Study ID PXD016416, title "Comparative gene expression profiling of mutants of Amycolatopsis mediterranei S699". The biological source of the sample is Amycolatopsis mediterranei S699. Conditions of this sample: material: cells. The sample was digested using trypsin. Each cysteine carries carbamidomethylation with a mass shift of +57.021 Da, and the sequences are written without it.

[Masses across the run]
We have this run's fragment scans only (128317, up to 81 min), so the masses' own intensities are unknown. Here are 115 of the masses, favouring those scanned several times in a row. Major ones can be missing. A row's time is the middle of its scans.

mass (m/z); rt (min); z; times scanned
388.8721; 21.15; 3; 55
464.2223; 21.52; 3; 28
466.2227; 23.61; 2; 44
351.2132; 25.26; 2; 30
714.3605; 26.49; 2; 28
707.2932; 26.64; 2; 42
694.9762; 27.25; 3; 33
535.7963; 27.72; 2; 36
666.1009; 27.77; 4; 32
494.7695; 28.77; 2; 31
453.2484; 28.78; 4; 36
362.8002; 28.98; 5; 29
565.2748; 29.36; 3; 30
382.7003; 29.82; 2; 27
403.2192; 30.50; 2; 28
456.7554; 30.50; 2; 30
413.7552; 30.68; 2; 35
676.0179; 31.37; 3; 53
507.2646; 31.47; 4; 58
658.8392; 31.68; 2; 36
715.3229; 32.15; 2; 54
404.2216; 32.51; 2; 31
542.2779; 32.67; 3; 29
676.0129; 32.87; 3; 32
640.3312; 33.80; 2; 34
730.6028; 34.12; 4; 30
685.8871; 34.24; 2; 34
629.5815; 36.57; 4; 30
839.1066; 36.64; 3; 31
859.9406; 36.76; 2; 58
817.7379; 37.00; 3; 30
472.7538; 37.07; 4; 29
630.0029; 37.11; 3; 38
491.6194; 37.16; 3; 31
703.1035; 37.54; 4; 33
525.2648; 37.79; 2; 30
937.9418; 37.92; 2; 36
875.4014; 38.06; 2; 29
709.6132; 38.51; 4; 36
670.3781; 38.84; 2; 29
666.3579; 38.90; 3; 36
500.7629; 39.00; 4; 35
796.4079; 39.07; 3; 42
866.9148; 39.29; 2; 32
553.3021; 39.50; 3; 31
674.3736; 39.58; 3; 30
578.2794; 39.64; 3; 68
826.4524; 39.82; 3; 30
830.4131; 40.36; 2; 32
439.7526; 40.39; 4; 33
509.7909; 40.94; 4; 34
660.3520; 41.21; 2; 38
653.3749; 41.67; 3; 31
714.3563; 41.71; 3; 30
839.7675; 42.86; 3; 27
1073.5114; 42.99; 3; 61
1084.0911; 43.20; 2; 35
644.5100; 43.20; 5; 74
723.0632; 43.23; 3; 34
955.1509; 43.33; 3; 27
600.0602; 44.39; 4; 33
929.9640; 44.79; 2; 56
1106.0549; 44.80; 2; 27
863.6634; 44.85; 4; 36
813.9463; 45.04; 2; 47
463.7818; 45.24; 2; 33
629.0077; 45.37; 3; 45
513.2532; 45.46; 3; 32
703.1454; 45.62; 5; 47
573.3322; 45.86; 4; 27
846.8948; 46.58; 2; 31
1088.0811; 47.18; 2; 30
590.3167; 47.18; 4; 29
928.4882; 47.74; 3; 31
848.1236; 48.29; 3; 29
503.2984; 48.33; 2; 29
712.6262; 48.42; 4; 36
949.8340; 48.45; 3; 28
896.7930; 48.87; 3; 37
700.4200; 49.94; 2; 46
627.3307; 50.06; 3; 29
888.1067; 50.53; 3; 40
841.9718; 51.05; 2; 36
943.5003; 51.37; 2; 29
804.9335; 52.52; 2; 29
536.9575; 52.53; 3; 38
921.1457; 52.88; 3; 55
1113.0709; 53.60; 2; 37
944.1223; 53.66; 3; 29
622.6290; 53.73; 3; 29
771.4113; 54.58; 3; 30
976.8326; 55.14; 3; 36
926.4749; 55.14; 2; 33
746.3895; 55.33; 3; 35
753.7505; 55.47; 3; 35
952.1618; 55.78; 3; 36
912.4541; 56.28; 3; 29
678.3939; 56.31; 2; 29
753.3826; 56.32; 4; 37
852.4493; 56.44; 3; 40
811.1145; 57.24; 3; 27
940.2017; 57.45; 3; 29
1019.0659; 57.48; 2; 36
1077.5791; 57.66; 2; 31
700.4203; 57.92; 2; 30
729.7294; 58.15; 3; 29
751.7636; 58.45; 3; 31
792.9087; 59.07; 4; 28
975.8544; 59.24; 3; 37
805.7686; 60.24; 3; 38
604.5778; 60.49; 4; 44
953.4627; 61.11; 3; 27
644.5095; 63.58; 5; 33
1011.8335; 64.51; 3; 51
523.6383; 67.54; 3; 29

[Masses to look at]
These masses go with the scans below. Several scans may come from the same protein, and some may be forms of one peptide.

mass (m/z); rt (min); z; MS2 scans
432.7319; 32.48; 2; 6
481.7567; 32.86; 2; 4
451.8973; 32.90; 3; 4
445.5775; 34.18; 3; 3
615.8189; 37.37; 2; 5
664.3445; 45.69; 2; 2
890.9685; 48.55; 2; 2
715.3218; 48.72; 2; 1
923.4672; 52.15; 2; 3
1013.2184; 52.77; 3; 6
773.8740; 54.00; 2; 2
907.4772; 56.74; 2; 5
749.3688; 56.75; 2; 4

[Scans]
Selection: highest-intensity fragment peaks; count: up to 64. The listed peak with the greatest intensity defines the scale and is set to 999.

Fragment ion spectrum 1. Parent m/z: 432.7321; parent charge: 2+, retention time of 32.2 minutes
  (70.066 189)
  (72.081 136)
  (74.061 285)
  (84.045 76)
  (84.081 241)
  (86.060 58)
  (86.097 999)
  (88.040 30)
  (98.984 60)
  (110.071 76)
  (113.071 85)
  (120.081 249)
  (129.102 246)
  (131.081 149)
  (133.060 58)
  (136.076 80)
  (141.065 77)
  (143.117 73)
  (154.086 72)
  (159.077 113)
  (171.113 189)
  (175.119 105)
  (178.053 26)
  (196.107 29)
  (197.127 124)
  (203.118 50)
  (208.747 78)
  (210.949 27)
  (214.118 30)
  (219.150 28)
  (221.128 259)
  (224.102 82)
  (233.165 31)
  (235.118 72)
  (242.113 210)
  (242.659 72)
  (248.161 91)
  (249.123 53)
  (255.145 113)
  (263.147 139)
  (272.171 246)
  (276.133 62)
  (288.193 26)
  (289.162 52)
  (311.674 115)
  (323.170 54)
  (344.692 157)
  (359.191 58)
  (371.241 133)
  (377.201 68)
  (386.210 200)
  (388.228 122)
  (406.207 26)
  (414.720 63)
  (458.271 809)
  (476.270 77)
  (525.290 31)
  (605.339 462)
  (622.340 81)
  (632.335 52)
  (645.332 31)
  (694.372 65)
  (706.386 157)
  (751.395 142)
Fragment assignments:
y1 +R: 175.119
y2 +P: 272.171
y3 +V: 371.241
y4 +S: 458.271
y5 +F: 605.339
y6 +T: 706.386
b2 +GT: 159.077
y2-NH3: 255.145
y4-NH3++: 221.128
y6-H2O++: 344.692
b2-H2O: 141.065
b3-H2O: 242.113
a2: 131.081
internal VP: 197.127
internal TF: 249.123
imm P: 70.066
imm V: 72.081
imm T: 74.061
imm F: 120.081
Best candidate: GTTFSVPR, probability 99%
Source protein: 6-deoxyerythronolide-B synthase (RAM_03165, A0A9R0NR65)
Probable second peptide in the scan: LGAFVETK (2+), giving b2 171.113, y2 248.161, y3 377.201, y4 476.270, y6 694.372, y7 751.395

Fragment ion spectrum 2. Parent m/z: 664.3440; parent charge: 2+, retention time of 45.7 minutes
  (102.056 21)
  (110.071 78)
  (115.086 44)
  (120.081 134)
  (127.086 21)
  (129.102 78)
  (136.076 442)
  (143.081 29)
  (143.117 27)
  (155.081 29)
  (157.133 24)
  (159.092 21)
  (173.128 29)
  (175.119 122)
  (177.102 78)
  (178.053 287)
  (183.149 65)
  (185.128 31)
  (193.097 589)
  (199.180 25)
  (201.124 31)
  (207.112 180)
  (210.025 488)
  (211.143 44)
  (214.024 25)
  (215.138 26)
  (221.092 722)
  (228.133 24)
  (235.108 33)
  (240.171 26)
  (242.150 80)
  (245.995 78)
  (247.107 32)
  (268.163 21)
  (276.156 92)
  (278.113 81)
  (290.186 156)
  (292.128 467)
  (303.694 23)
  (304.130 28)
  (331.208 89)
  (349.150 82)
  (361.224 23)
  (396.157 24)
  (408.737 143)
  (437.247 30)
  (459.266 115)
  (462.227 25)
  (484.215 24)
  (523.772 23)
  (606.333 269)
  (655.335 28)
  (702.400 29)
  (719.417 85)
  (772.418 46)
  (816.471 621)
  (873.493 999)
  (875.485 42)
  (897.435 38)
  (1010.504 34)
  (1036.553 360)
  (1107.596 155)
Fragment assignments:
y1 +R: 175.119
y3 +GV: 331.208
y4 +Q: 459.266
y5 +F: 606.333
y6 +L: 719.417
y7 +P: 816.471
y7++: 408.737
y8 +G: 873.493
y8++: 437.247
y9 +Y: 1036.553
y10 +A: 1107.596
b2 +GY: 221.092
b3 +A: 292.128
a2: 193.097
precursor-H2O++: 655.335
internal GP-CO: 127.086
internal GP: 155.081
internal PL-CO: 183.149
internal YA-CO: 207.112
internal PL: 211.143
internal YA: 235.108
internal GPL: 268.163
imm F: 120.081
imm Y: 136.076
Best candidate: GYAYGPLFQGVR, probability 99%
Source protein: 6-deoxyerythronolide-B synthase (RAM_03165, A0A9R0NR65)

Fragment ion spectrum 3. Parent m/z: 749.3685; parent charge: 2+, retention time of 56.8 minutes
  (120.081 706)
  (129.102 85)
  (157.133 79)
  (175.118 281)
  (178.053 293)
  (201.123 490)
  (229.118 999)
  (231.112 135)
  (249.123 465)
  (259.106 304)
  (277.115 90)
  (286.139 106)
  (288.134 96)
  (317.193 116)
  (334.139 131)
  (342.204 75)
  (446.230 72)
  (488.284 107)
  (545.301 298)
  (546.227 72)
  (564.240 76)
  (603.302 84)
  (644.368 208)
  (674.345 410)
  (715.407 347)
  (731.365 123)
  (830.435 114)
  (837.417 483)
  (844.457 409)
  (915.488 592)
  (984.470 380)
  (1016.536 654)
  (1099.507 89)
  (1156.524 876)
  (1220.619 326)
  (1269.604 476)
Fragment assignments:
y1 +R: 175.118
y4 +LAE: 488.284
y5 +D: 603.302
y6 +A: 674.345
y7 +Y: 837.417
y8 +F: 984.470
y9 +D: 1099.507
y10 +G: 1156.524
y11 +I: 1269.604
b2 +VE: 229.118
b3 +I: 342.204
a2: 201.123
internal IGD: 286.139
imm F: 120.081
Best candidate: VEIGDFYADLAER, probability 99%
Source protein: 6-deoxyerythronolide-B synthase (RAM_03165, A0A9R0NR65)
Probable second peptide in the scan: EFGFTAEAVVEAAR (2+), giving b2 277.115, y3 317.193, b3 334.139, y5 545.301, y6 644.368, y7 715.407, y9 915.488, y10 1016.536, y12 1220.619

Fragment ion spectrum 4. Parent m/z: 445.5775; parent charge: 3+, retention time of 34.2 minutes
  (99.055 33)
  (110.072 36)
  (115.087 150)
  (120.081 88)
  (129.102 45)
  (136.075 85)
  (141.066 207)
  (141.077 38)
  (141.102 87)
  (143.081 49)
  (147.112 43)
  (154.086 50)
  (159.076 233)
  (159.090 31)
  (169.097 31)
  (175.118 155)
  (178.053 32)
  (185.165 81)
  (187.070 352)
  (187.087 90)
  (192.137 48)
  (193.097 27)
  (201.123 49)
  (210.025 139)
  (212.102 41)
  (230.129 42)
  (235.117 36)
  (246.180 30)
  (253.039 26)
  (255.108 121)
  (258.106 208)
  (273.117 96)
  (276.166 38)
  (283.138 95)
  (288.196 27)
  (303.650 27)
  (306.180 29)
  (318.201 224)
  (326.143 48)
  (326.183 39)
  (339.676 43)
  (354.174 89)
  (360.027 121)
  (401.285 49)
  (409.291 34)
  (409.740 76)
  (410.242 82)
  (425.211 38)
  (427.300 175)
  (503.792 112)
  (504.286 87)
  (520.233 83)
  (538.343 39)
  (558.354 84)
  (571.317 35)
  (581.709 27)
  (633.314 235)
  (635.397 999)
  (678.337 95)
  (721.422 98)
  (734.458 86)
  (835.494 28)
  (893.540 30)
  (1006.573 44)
Fragment assignments:
y1 +R: 175.118
y3 +LL: 401.285
y4 +H: 538.343
y5 +P: 635.397
y5++: 318.201
y6 +V: 734.458
y10: 1006.573
y10++: 503.792
b2 +AD: 187.070
b3 +A: 258.106
a2: 159.076
internal AA-CO: 115.087
internal AA: 143.081
internal TV: 201.123
internal PH: 235.117
internal GGGT: 273.117
imm H: 110.072
Best candidate: ADAAGGGTVPHLLR, probability 99%
Source protein: 6-deoxyerythronolide-B synthase (RAM_03165, A0A9R0NR65)

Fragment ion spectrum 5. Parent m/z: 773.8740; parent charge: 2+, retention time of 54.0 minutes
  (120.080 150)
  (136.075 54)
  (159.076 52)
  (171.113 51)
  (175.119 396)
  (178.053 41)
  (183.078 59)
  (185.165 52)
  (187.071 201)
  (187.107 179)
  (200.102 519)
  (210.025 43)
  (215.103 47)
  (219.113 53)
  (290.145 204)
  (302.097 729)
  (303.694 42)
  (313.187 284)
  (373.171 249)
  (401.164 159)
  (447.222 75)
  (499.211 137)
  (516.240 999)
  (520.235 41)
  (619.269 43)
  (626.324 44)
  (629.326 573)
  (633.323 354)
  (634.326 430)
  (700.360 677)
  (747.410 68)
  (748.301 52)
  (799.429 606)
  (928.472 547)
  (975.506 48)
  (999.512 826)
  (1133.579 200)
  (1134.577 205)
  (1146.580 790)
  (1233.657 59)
Fragment assignments:
y1 +R: 175.119
y2 +D: 290.145
y4 +PE: 516.240
y5 +L: 629.326
y6 +A: 700.360
y7 +V: 799.429
y8 +E: 928.472
y9 +A: 999.512
y10 +F: 1146.580
b2 +GE: 187.071
b3 +D: 302.097
b4 +V: 401.164
b6 +FA: 619.269
y4-NH3: 499.211
a2: 159.076
a4: 373.171
internal VA: 171.113
internal DV-CO: 187.107
internal DV: 215.103
internal FA: 219.113
internal VFAE: 447.222
imm F: 120.080
Best candidate: GEDVFAEVALPEDR, probability 99%
Source protein: 6-deoxyerythronolide-B synthase (RAM_03165, A0A9R0NR65)

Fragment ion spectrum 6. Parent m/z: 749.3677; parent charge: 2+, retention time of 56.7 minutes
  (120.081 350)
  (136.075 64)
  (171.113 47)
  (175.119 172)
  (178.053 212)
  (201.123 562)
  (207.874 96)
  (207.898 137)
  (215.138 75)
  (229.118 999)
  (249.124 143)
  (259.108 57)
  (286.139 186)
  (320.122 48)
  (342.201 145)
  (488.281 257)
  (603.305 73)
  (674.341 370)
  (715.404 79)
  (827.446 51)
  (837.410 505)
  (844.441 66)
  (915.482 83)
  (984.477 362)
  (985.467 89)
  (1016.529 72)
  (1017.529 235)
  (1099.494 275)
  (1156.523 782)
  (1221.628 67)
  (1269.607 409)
The same precursor as scan 3 and at about the same time. Shared peaks include scan 3's y4, y5, y6, y7, y8, y9, y10 and y11.
Fragment assignments:
y1 +R: 175.119
y4 +LAE: 488.281
y5 +D: 603.305
y6 +A: 674.341
y7 +Y: 837.410
y8 +F: 984.477
y9 +D: 1099.494
y10 +G: 1156.523
y11 +I: 1269.607
b2 +VE: 229.118
b3 +I: 342.201
a2: 201.123
internal IG: 171.113
internal IGD: 286.139
internal GDF: 320.122
imm F: 120.081
imm Y: 136.075
Best candidate: VEIGDFYADLAER, probability 99%
Source protein: 6-deoxyerythronolide-B synthase (RAM_03165, A0A9R0NR65)

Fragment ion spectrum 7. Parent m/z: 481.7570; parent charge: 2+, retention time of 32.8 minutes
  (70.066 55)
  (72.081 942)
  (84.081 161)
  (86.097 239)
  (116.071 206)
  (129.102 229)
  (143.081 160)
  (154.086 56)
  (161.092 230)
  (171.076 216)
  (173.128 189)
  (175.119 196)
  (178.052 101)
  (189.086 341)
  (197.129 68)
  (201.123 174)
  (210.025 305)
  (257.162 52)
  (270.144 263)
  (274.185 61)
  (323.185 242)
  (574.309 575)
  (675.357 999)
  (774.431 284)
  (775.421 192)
Fragment assignments:
y1 +R: 175.119
y2 +V: 274.185
y5 +GGW: 574.309
y6 +T: 675.357
y7 +V: 774.431
b2 +ST: 189.086
y2-NH3: 257.162
b2-H2O: 171.076
b3-H2O: 270.144
a2: 161.092
internal TV-CO: 173.128
internal TV: 201.123
imm V: 72.081
Best candidate: STVTGGWVR, probability 99%
Source protein: 6-deoxyerythronolide-B synthase (RAM_03165, A0A9R0NR65)

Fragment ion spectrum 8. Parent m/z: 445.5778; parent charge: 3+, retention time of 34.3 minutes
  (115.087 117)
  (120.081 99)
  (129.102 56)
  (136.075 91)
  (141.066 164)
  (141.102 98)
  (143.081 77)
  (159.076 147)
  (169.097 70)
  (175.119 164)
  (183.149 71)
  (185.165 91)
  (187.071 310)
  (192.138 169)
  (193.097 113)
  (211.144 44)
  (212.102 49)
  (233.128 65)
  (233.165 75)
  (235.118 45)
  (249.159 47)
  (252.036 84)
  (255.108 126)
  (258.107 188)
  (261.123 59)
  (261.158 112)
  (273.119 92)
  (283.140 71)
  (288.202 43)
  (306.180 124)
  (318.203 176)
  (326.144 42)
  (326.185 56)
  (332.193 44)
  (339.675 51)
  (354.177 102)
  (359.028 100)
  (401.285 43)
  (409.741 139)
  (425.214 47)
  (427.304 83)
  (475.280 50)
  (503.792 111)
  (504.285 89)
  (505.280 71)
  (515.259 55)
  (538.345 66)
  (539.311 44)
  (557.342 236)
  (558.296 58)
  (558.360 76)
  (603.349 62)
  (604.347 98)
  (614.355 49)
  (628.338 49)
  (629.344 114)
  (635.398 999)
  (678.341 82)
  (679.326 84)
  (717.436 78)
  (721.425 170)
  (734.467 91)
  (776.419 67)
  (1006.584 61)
The same precursor as scan 4 and at about the same time. Recurring here: scan 4's y1, y3, y4, y5, y5++, y6, y10 and y10++.
Fragment assignments:
y1 +R: 175.119
y2 +L: 288.202
y3 +L: 401.285
y4 +H: 538.345
y5 +P: 635.398
y5++: 318.203
y6 +V: 734.467
y9++ +GGT: 475.280
y10 +G: 1006.584
y10++: 503.792
y11++ +A: 539.311
b2 +AD: 187.071
b3 +A: 258.107
y6-NH3: 717.436
b12-H2O++: 515.259
a2: 159.076
internal AA-CO: 115.087
internal AA: 143.081
internal PH: 235.118
internal GGGT: 273.119
Best candidate: ADAAGGGTVPHLLR, probability 99%
Source protein: 6-deoxyerythronolide-B synthase (RAM_03165, A0A9R0NR65)

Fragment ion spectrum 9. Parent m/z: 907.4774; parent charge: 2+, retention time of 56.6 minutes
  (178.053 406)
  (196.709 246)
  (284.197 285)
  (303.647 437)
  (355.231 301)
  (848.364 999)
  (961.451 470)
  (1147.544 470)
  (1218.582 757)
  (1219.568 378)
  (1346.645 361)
Fragment assignments:
y8: 848.364
y9 +L: 961.451
y10 +W: 1147.544
y11 +A: 1218.582
y12 +Q: 1346.645
b3 +VLA: 284.197
b4 +A: 355.231
Best candidate: VLAALQAWLSDAAEEAR, probability 90%
Source protein: 6-deoxyerythronolide-B synthase (RAM_03165, A0A9R0NR65)

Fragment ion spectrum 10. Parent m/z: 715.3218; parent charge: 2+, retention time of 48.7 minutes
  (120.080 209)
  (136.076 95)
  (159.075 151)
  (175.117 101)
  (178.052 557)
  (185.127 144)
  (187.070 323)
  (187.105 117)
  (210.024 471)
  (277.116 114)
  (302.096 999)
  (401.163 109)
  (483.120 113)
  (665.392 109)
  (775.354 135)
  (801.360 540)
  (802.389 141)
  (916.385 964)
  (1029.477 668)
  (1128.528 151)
Fragment assignments:
y1 +R: 175.117
y6: 801.360
y7 +D: 916.385
y8 +L: 1029.477
y9 +V: 1128.528
b2 +DA: 187.070
b3 +D: 302.096
b4 +V: 401.163
a2: 159.075
imm Y: 136.076
Best candidate: DADVLDGGYWYR, probability 99%
Source protein: 6-deoxyerythronolide-B synthase (RAM_03165, A0A9R0NR65)

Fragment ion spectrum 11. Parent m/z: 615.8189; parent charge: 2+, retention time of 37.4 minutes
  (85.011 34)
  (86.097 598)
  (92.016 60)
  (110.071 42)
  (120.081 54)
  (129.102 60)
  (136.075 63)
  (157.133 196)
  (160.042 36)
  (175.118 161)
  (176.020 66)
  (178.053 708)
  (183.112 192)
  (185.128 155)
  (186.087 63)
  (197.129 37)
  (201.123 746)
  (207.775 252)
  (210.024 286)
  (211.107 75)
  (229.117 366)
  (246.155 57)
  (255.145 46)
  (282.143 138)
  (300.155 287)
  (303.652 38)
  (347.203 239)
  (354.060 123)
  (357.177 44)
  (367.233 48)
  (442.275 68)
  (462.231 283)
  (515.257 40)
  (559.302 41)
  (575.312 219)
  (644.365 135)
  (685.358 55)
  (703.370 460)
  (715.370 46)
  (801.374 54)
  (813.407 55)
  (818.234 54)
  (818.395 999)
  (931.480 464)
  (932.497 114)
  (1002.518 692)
Fragment assignments:
y1 +R: 175.118
y2 +A: 246.155
y3 +T: 347.203
y4 +D: 462.231
y5 +L: 575.312
y6 +Q: 703.370
y7 +D: 818.395
y8 +L: 931.480
y9 +A: 1002.518
b2 +EV: 229.117
b3 +A: 300.155
y6-H2O: 685.358
y7-NH3: 801.374
b2-H2O: 211.107
b3-H2O: 282.143
a2: 201.123
internal AL-CO: 157.133
internal AL: 185.128
internal LDQ: 357.177
imm L/I: 86.097
Best candidate: EVALDQLDTAR, probability 99%
Source protein: 6-deoxyerythronolide-B synthase (RAM_03165, A0A9R0NR65)

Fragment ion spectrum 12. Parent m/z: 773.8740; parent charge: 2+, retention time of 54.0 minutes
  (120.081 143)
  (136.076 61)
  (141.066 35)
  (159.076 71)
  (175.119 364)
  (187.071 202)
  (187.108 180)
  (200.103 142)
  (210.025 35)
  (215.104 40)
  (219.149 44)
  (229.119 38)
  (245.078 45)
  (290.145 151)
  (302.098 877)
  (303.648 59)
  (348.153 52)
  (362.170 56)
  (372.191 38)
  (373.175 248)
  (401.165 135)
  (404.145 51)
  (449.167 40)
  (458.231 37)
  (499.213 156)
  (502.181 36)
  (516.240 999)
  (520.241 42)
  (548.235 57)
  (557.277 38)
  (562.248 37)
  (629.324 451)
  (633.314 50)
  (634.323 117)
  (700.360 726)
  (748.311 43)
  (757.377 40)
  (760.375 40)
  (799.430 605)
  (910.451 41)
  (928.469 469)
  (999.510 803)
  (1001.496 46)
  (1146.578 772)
Same precursor as scan 5 and at about the same time. The peaks in common include that scan's y2, y4, y5, y6, y7, y8, y9 and y10.
Fragment assignments:
y1 +R: 175.119
y2 +D: 290.145
y4 +PE: 516.240
y5 +L: 629.324
y6 +A: 700.360
y7 +V: 799.430
y8 +E: 928.469
y9 +A: 999.510
y10 +F: 1146.578
b2 +GE: 187.071
b3 +D: 302.098
b4 +V: 401.165
b5 +F: 548.235
b7 +AE: 748.311
y4-NH3: 499.213
a2: 159.076
a5: 520.241
internal DV-CO: 187.108
internal DV: 215.104
internal EV: 229.119
internal ED: 245.078
internal FAE: 348.153
internal DVF: 362.170
imm F: 120.081
Best candidate: GEDVFAEVALPEDR, probability 99%
Source protein: 6-deoxyerythronolide-B synthase (RAM_03165, A0A9R0NR65)

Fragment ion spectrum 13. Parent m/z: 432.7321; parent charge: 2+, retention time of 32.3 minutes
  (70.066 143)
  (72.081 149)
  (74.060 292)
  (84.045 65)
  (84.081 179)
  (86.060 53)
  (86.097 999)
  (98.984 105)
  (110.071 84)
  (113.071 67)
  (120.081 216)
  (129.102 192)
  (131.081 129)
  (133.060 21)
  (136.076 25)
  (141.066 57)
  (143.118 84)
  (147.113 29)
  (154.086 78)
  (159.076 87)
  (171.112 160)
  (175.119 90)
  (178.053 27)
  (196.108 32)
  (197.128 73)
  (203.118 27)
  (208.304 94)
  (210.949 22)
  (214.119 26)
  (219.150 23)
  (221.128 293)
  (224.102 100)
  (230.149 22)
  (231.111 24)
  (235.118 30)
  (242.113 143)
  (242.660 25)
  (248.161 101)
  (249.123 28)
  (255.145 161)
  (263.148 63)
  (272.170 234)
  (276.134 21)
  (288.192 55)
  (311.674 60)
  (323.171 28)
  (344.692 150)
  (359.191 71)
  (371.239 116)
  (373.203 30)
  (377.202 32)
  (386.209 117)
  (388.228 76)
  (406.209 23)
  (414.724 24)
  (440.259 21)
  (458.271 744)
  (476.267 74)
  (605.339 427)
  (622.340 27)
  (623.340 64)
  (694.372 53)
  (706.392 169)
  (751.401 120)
Same precursor as scan 1 and at about the same time. Shared peaks include that scan's b2, y1, y2, y3, y4, y5 and y6.
Fragment assignments:
y1 +R: 175.119
y2 +P: 272.170
y3 +V: 371.239
y4 +S: 458.271
y5 +F: 605.339
y6 +T: 706.392
b2 +GT: 159.076
y2-NH3: 255.145
y4-H2O: 440.259
y4-NH3++: 221.128
y6-H2O++: 344.692
b2-H2O: 141.066
b3-H2O: 242.113
a2: 131.081
internal VP: 197.128
internal TF-H2O: 231.111
internal TF: 249.123
imm P: 70.066
imm V: 72.081
imm T: 74.060
imm F: 120.081
Best candidate: GTTFSVPR, probability 99%
Source protein: 6-deoxyerythronolide-B synthase (RAM_03165, A0A9R0NR65)
Probable second peptide in the scan: LGAFVETK (2+), giving y1 147.113, b2 171.112, y2 248.161, y3 377.202, y4 476.267, y5 623.340, y6 694.372, y7 751.401

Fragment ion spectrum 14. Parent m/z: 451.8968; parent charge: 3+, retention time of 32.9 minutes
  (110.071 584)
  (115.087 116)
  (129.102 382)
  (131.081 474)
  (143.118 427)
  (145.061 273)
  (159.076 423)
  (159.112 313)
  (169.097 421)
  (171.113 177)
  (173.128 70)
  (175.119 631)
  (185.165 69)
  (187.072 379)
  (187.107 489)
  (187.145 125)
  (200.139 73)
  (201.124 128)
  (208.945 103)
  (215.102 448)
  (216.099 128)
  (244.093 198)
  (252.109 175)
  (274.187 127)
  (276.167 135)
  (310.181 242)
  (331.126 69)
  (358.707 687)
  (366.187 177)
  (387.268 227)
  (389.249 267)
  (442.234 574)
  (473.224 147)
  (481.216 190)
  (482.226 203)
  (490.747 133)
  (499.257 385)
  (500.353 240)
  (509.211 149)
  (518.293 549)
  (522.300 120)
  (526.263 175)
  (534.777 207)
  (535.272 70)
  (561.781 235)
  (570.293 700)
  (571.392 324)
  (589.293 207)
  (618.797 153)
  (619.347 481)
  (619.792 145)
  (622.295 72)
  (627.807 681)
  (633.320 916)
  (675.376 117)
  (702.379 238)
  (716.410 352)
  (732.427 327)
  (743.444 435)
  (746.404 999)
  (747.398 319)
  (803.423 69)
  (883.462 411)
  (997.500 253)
Fragment assignments:
y1 +R: 175.119
y2 +T: 276.167
y3 +L: 389.249
y4 +E: 518.293
y5 +D: 633.320
y6 +L: 746.404
y7 +H: 883.462
y7++: 442.234
y8 +N: 997.500
y8++: 499.257
y9++ +A: 534.777
y10++ +A: 570.293
y11++ +D: 627.807
b2 +VD: 215.102
y8-NH3++: 490.747
y9-NH3++: 526.263
y10-NH3++: 561.781
y11-H2O++: 618.797
a2: 187.107
internal DA-CO: 159.076
internal DA: 187.072
internal NH: 252.109
imm H: 110.071
Best candidate: VDAANHLDELTR, probability 99%
Source protein: 6-deoxyerythronolide-B synthase (RAM_03165, A0A9R0NR65)

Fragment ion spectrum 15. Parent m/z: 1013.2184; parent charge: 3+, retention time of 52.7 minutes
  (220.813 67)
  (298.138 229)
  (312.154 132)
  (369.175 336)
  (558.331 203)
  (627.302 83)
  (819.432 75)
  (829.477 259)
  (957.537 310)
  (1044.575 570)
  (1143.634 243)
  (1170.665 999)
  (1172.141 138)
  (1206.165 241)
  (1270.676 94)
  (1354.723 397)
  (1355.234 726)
Fragment assignments:
y6: 558.331
y9 +GTL: 829.477
y11 +GA: 957.537
y12 +S: 1044.575
y13 +V: 1143.634
y24++: 1170.665
y25++ +A: 1206.165
y26++ +E: 1270.676
y28++ +PA: 1354.723
b6: 627.302
b3-H2O: 312.154
internal EPA: 298.138
internal PAEA: 369.175
y28++ isotope: 1355.234
Best candidate: VTEPAEAPLTFRPDGTVLVSGAGTLGALAAR, probability 90%
Source protein: 6-deoxyerythronolide-B synthase (RAM_03165, A0A9R0NR65)

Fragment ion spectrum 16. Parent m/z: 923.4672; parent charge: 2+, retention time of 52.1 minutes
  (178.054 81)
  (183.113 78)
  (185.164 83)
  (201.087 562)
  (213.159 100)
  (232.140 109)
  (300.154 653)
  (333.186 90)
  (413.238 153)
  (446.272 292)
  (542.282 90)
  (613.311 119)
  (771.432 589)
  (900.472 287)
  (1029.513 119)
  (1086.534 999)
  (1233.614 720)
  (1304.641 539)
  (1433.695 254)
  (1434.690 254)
Fragment assignments:
y2 +GR: 232.140
y3 +T: 333.186
y4 +L: 446.272
y7 +PLD: 771.432
y8 +E: 900.472
y9 +E: 1029.513
y10 +G: 1086.534
y11 +F: 1233.614
y12 +A: 1304.641
y13 +E: 1433.695
b2 +AE: 201.087
b3 +V: 300.154
b4 +L: 413.238
b5 +E: 542.282
b6 +A: 613.311
internal VL-CO: 185.164
internal VL: 213.159
y13 isotope: 1434.690
Best candidate: AEVLEAFGEEPLDLTGR, probability 99%
Source protein: 6-deoxyerythronolide-B synthase (RAM_03165, A0A9R0NR65)

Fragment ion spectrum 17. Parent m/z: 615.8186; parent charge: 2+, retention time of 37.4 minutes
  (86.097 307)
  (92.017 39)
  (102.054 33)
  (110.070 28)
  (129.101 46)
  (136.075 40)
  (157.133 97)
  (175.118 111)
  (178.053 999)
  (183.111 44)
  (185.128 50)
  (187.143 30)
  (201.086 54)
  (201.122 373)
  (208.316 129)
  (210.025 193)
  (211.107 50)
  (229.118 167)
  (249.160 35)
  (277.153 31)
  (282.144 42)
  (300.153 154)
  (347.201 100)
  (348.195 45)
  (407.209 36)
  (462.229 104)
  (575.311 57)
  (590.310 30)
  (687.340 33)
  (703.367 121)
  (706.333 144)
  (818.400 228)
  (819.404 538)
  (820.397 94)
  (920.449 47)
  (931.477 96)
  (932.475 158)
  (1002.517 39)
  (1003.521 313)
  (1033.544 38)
Same precursor as scan 11 and at about the same time. Shared peaks include that scan's y1, y3, y4, y5, y6, y7, y8 and y9.
Fragment assignments:
y1 +R: 175.118
y3 +TA: 347.201
y4 +D: 462.229
y5 +L: 575.311
y6 +Q: 703.367
y7 +D: 818.400
y8 +L: 931.477
y9 +A: 1002.517
b2 +EV: 229.118
b3 +A: 300.153
b2-H2O: 211.107
b3-H2O: 282.144
a1: 102.054
a2: 201.122
imm L/I: 86.097
Best candidate: EVALDQLDTAR, probability 99%
Source protein: 6-deoxyerythronolide-B synthase (RAM_03165, A0A9R0NR65)

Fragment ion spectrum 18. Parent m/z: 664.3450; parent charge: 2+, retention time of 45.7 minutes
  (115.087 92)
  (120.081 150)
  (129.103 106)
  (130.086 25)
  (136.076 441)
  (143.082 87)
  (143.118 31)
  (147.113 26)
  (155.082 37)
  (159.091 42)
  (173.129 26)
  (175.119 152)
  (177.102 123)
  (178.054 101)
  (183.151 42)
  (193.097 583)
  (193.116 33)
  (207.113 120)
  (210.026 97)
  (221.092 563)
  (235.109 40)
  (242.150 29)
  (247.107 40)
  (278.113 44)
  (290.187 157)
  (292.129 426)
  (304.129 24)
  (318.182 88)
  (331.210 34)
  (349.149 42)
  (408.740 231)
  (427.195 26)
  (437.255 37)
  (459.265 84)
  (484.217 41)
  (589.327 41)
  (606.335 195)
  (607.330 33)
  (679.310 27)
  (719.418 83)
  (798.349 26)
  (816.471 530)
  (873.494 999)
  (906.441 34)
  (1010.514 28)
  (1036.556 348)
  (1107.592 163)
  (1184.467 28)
The same precursor as scan 2 and at about the same time. The peaks in common include that scan's y5, y6, y7, y7++, y8, y8++, y9 and y10.
Fragment assignments:
y1 +R: 175.119
y3 +GV: 331.210
y4 +Q: 459.265
y5 +F: 606.335
y6 +L: 719.418
y7 +P: 816.471
y7++: 408.740
y8 +G: 873.494
y8++: 437.255
y9 +Y: 1036.556
y10 +A: 1107.592
b2 +GY: 221.092
b3 +A: 292.129
a2: 193.097
internal GP: 155.082
internal YA-CO: 207.113
internal YA: 235.109
imm F: 120.081
imm Y: 136.076
Best candidate: GYAYGPLFQGVR, probability 99%
Source protein: 6-deoxyerythronolide-B synthase (RAM_03165, A0A9R0NR65)

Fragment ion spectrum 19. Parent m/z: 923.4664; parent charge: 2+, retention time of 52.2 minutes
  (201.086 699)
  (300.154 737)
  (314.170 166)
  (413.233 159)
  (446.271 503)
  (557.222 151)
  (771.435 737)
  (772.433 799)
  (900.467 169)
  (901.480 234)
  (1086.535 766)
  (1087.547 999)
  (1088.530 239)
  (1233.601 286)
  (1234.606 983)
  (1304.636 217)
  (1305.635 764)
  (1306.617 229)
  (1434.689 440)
Same precursor as scan 16 and at about the same time. Recurring here: that scan's b3, b4, y4, y7, y8, y10, y11 and y12.
Fragment assignments:
y4: 446.271
y7 +PLD: 771.435
y8 +E: 900.467
y10 +GE: 1086.535
y11 +F: 1233.601
y12 +A: 1304.636
b2 +AE: 201.086
b3 +V: 300.154
b4 +L: 413.233
internal LEA: 314.170
y10 isotope: 1087.547
Best candidate: AEVLEAFGEEPLDLTGR, probability 99%
Source protein: 6-deoxyerythronolide-B synthase (RAM_03165, A0A9R0NR65)

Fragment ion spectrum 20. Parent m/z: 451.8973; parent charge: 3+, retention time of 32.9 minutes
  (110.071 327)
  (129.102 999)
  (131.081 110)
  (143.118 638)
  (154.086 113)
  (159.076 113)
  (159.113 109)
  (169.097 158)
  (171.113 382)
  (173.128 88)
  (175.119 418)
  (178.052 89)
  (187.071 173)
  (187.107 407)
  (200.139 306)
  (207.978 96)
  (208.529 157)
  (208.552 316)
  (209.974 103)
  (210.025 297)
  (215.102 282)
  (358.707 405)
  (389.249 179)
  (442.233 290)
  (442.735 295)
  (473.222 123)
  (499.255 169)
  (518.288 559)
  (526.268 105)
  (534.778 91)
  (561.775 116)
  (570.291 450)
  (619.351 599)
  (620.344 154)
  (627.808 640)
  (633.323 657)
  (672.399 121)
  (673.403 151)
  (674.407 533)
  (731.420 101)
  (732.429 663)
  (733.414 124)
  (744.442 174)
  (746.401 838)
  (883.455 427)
Same precursor as scan 14 and at about the same time. Shared peaks include scan 14's y5, y6, y7, y7++, y8++, y9++, y10++ and y11++.
Fragment assignments:
y1 +R: 175.119
y3 +LT: 389.249
y4 +E: 518.288
y5 +D: 633.323
y6 +L: 746.401
y7 +H: 883.455
y7++: 442.233
y8++ +N: 499.255
y9++ +A: 534.778
y10++ +A: 570.291
y11++ +D: 627.808
b2 +VD: 215.102
y9-NH3++: 526.268
y10-NH3++: 561.775
a2: 187.107
internal DA-CO: 159.076
internal DA: 187.071
imm H: 110.071
y7++ isotope: 442.735
Best candidate: VDAANHLDELTR, probability 99%
Source protein: 6-deoxyerythronolide-B synthase (RAM_03165, A0A9R0NR65)

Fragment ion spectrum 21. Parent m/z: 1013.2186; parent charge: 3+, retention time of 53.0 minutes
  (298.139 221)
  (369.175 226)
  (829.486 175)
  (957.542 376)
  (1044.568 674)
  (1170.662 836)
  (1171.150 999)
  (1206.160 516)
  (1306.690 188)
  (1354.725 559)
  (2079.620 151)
The same precursor as scan 15 and at about the same time. The peaks in common include that scan's y9, y11, y12, y24++, y25++ and y28++.
Fragment assignments:
y9: 829.486
y11 +GA: 957.542
y12 +S: 1044.568
y24++: 1170.662
y25++ +A: 1206.160
y28++ +PAE: 1354.725
internal EPA: 298.139
internal PAEA: 369.175
Best candidate: VTEPAEAPLTFRPDGTVLVSGAGTLGALAAR, probability 60%
Source protein: 6-deoxyerythronolide-B synthase (RAM_03165, A0A9R0NR65), if the peptide is right

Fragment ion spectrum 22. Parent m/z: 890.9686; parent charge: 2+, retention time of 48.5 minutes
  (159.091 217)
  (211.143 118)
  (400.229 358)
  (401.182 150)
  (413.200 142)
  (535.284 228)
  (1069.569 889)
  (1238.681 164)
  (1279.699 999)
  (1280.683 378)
Fragment assignments:
y4: 400.229
y11: 1069.569
y11++: 535.284
y13 +PL: 1279.699
b3 +VDW: 401.182
internal PL: 211.143
internal PTVD: 413.200
imm W: 159.091
Best candidate: VDWTPLPTVDSAVPAGR, probability 90%
Source protein: 6-deoxyerythronolide-B synthase (RAM_03165, A0A9R0NR65)

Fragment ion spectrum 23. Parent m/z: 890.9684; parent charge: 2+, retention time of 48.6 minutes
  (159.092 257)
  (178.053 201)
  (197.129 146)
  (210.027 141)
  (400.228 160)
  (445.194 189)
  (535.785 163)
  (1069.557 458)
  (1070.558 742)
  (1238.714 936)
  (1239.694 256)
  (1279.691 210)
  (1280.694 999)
The same precursor as scan 22 and at about the same time. The peaks in common include scan 22's y4, y11 and y13.
Fragment assignments:
y4: 400.228
y11: 1069.557
y13 +PL: 1279.691
imm W: 159.092
Best candidate: VDWTPLPTVDSAVPAGR, probability 60%
Source protein: 6-deoxyerythronolide-B synthase (RAM_03165, A0A9R0NR65), if the peptide is right

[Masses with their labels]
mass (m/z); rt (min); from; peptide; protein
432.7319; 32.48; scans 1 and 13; GTTFSVPR; 6-deoxyerythronolide-B synthase (A0A9R0NR65)
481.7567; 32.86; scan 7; STVTGGWVR; 6-deoxyerythronolide-B synthase (A0A9R0NR65)
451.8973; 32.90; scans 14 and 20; VDAANHLDELTR; 6-deoxyerythronolide-B synthase (A0A9R0NR65)
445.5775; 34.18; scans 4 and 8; ADAAGGGTVPHLLR; 6-deoxyerythronolide-B synthase (A0A9R0NR65)
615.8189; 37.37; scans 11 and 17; EVALDQLDTAR; 6-deoxyerythronolide-B synthase (A0A9R0NR65)
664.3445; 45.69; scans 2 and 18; GYAYGPLFQGVR; 6-deoxyerythronolide-B synthase (A0A9R0NR65)
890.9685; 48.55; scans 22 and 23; VDWTPLPTVDSAVPAGR; 6-deoxyerythronolide-B synthase (A0A9R0NR65)
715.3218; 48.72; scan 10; DADVLDGGYWYR; 6-deoxyerythronolide-B synthase (A0A9R0NR65)
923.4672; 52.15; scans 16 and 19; AEVLEAFGEEPLDLTGR; 6-deoxyerythronolide-B synthase (A0A9R0NR65)
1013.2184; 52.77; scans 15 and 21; VTEPAEAPLTFRPDGTVLVSGAGTLGALAAR; 6-deoxyerythronolide-B synthase (A0A9R0NR65)
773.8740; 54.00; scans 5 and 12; GEDVFAEVALPEDR; 6-deoxyerythronolide-B synthase (A0A9R0NR65)
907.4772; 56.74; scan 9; VLAALQAWLSDAAEEAR; 6-deoxyerythronolide-B synthase (A0A9R0NR65)
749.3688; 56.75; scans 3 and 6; VEIGDFYADLAER; 6-deoxyerythronolide-B synthase (A0A9R0NR65)

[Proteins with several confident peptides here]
- Scans 1, 2, 3, 4, 5, 6, 7, 8, 9, 10, 11, 12, 13, 14, 15, 16, 17, 18, 19, 20 and 22: 13 peptides of 6-deoxyerythronolide-B synthase (RAM_03165, A0A9R0NR65). These scans cover residues 776-796, 1047-1071, 1077-1090, 1177-1187, 1194-1244, 1309-1316, 1320-1350, 1441-1452 and 1568-1581 of its 1763 residues. Scans 21 and 23 may belong here too.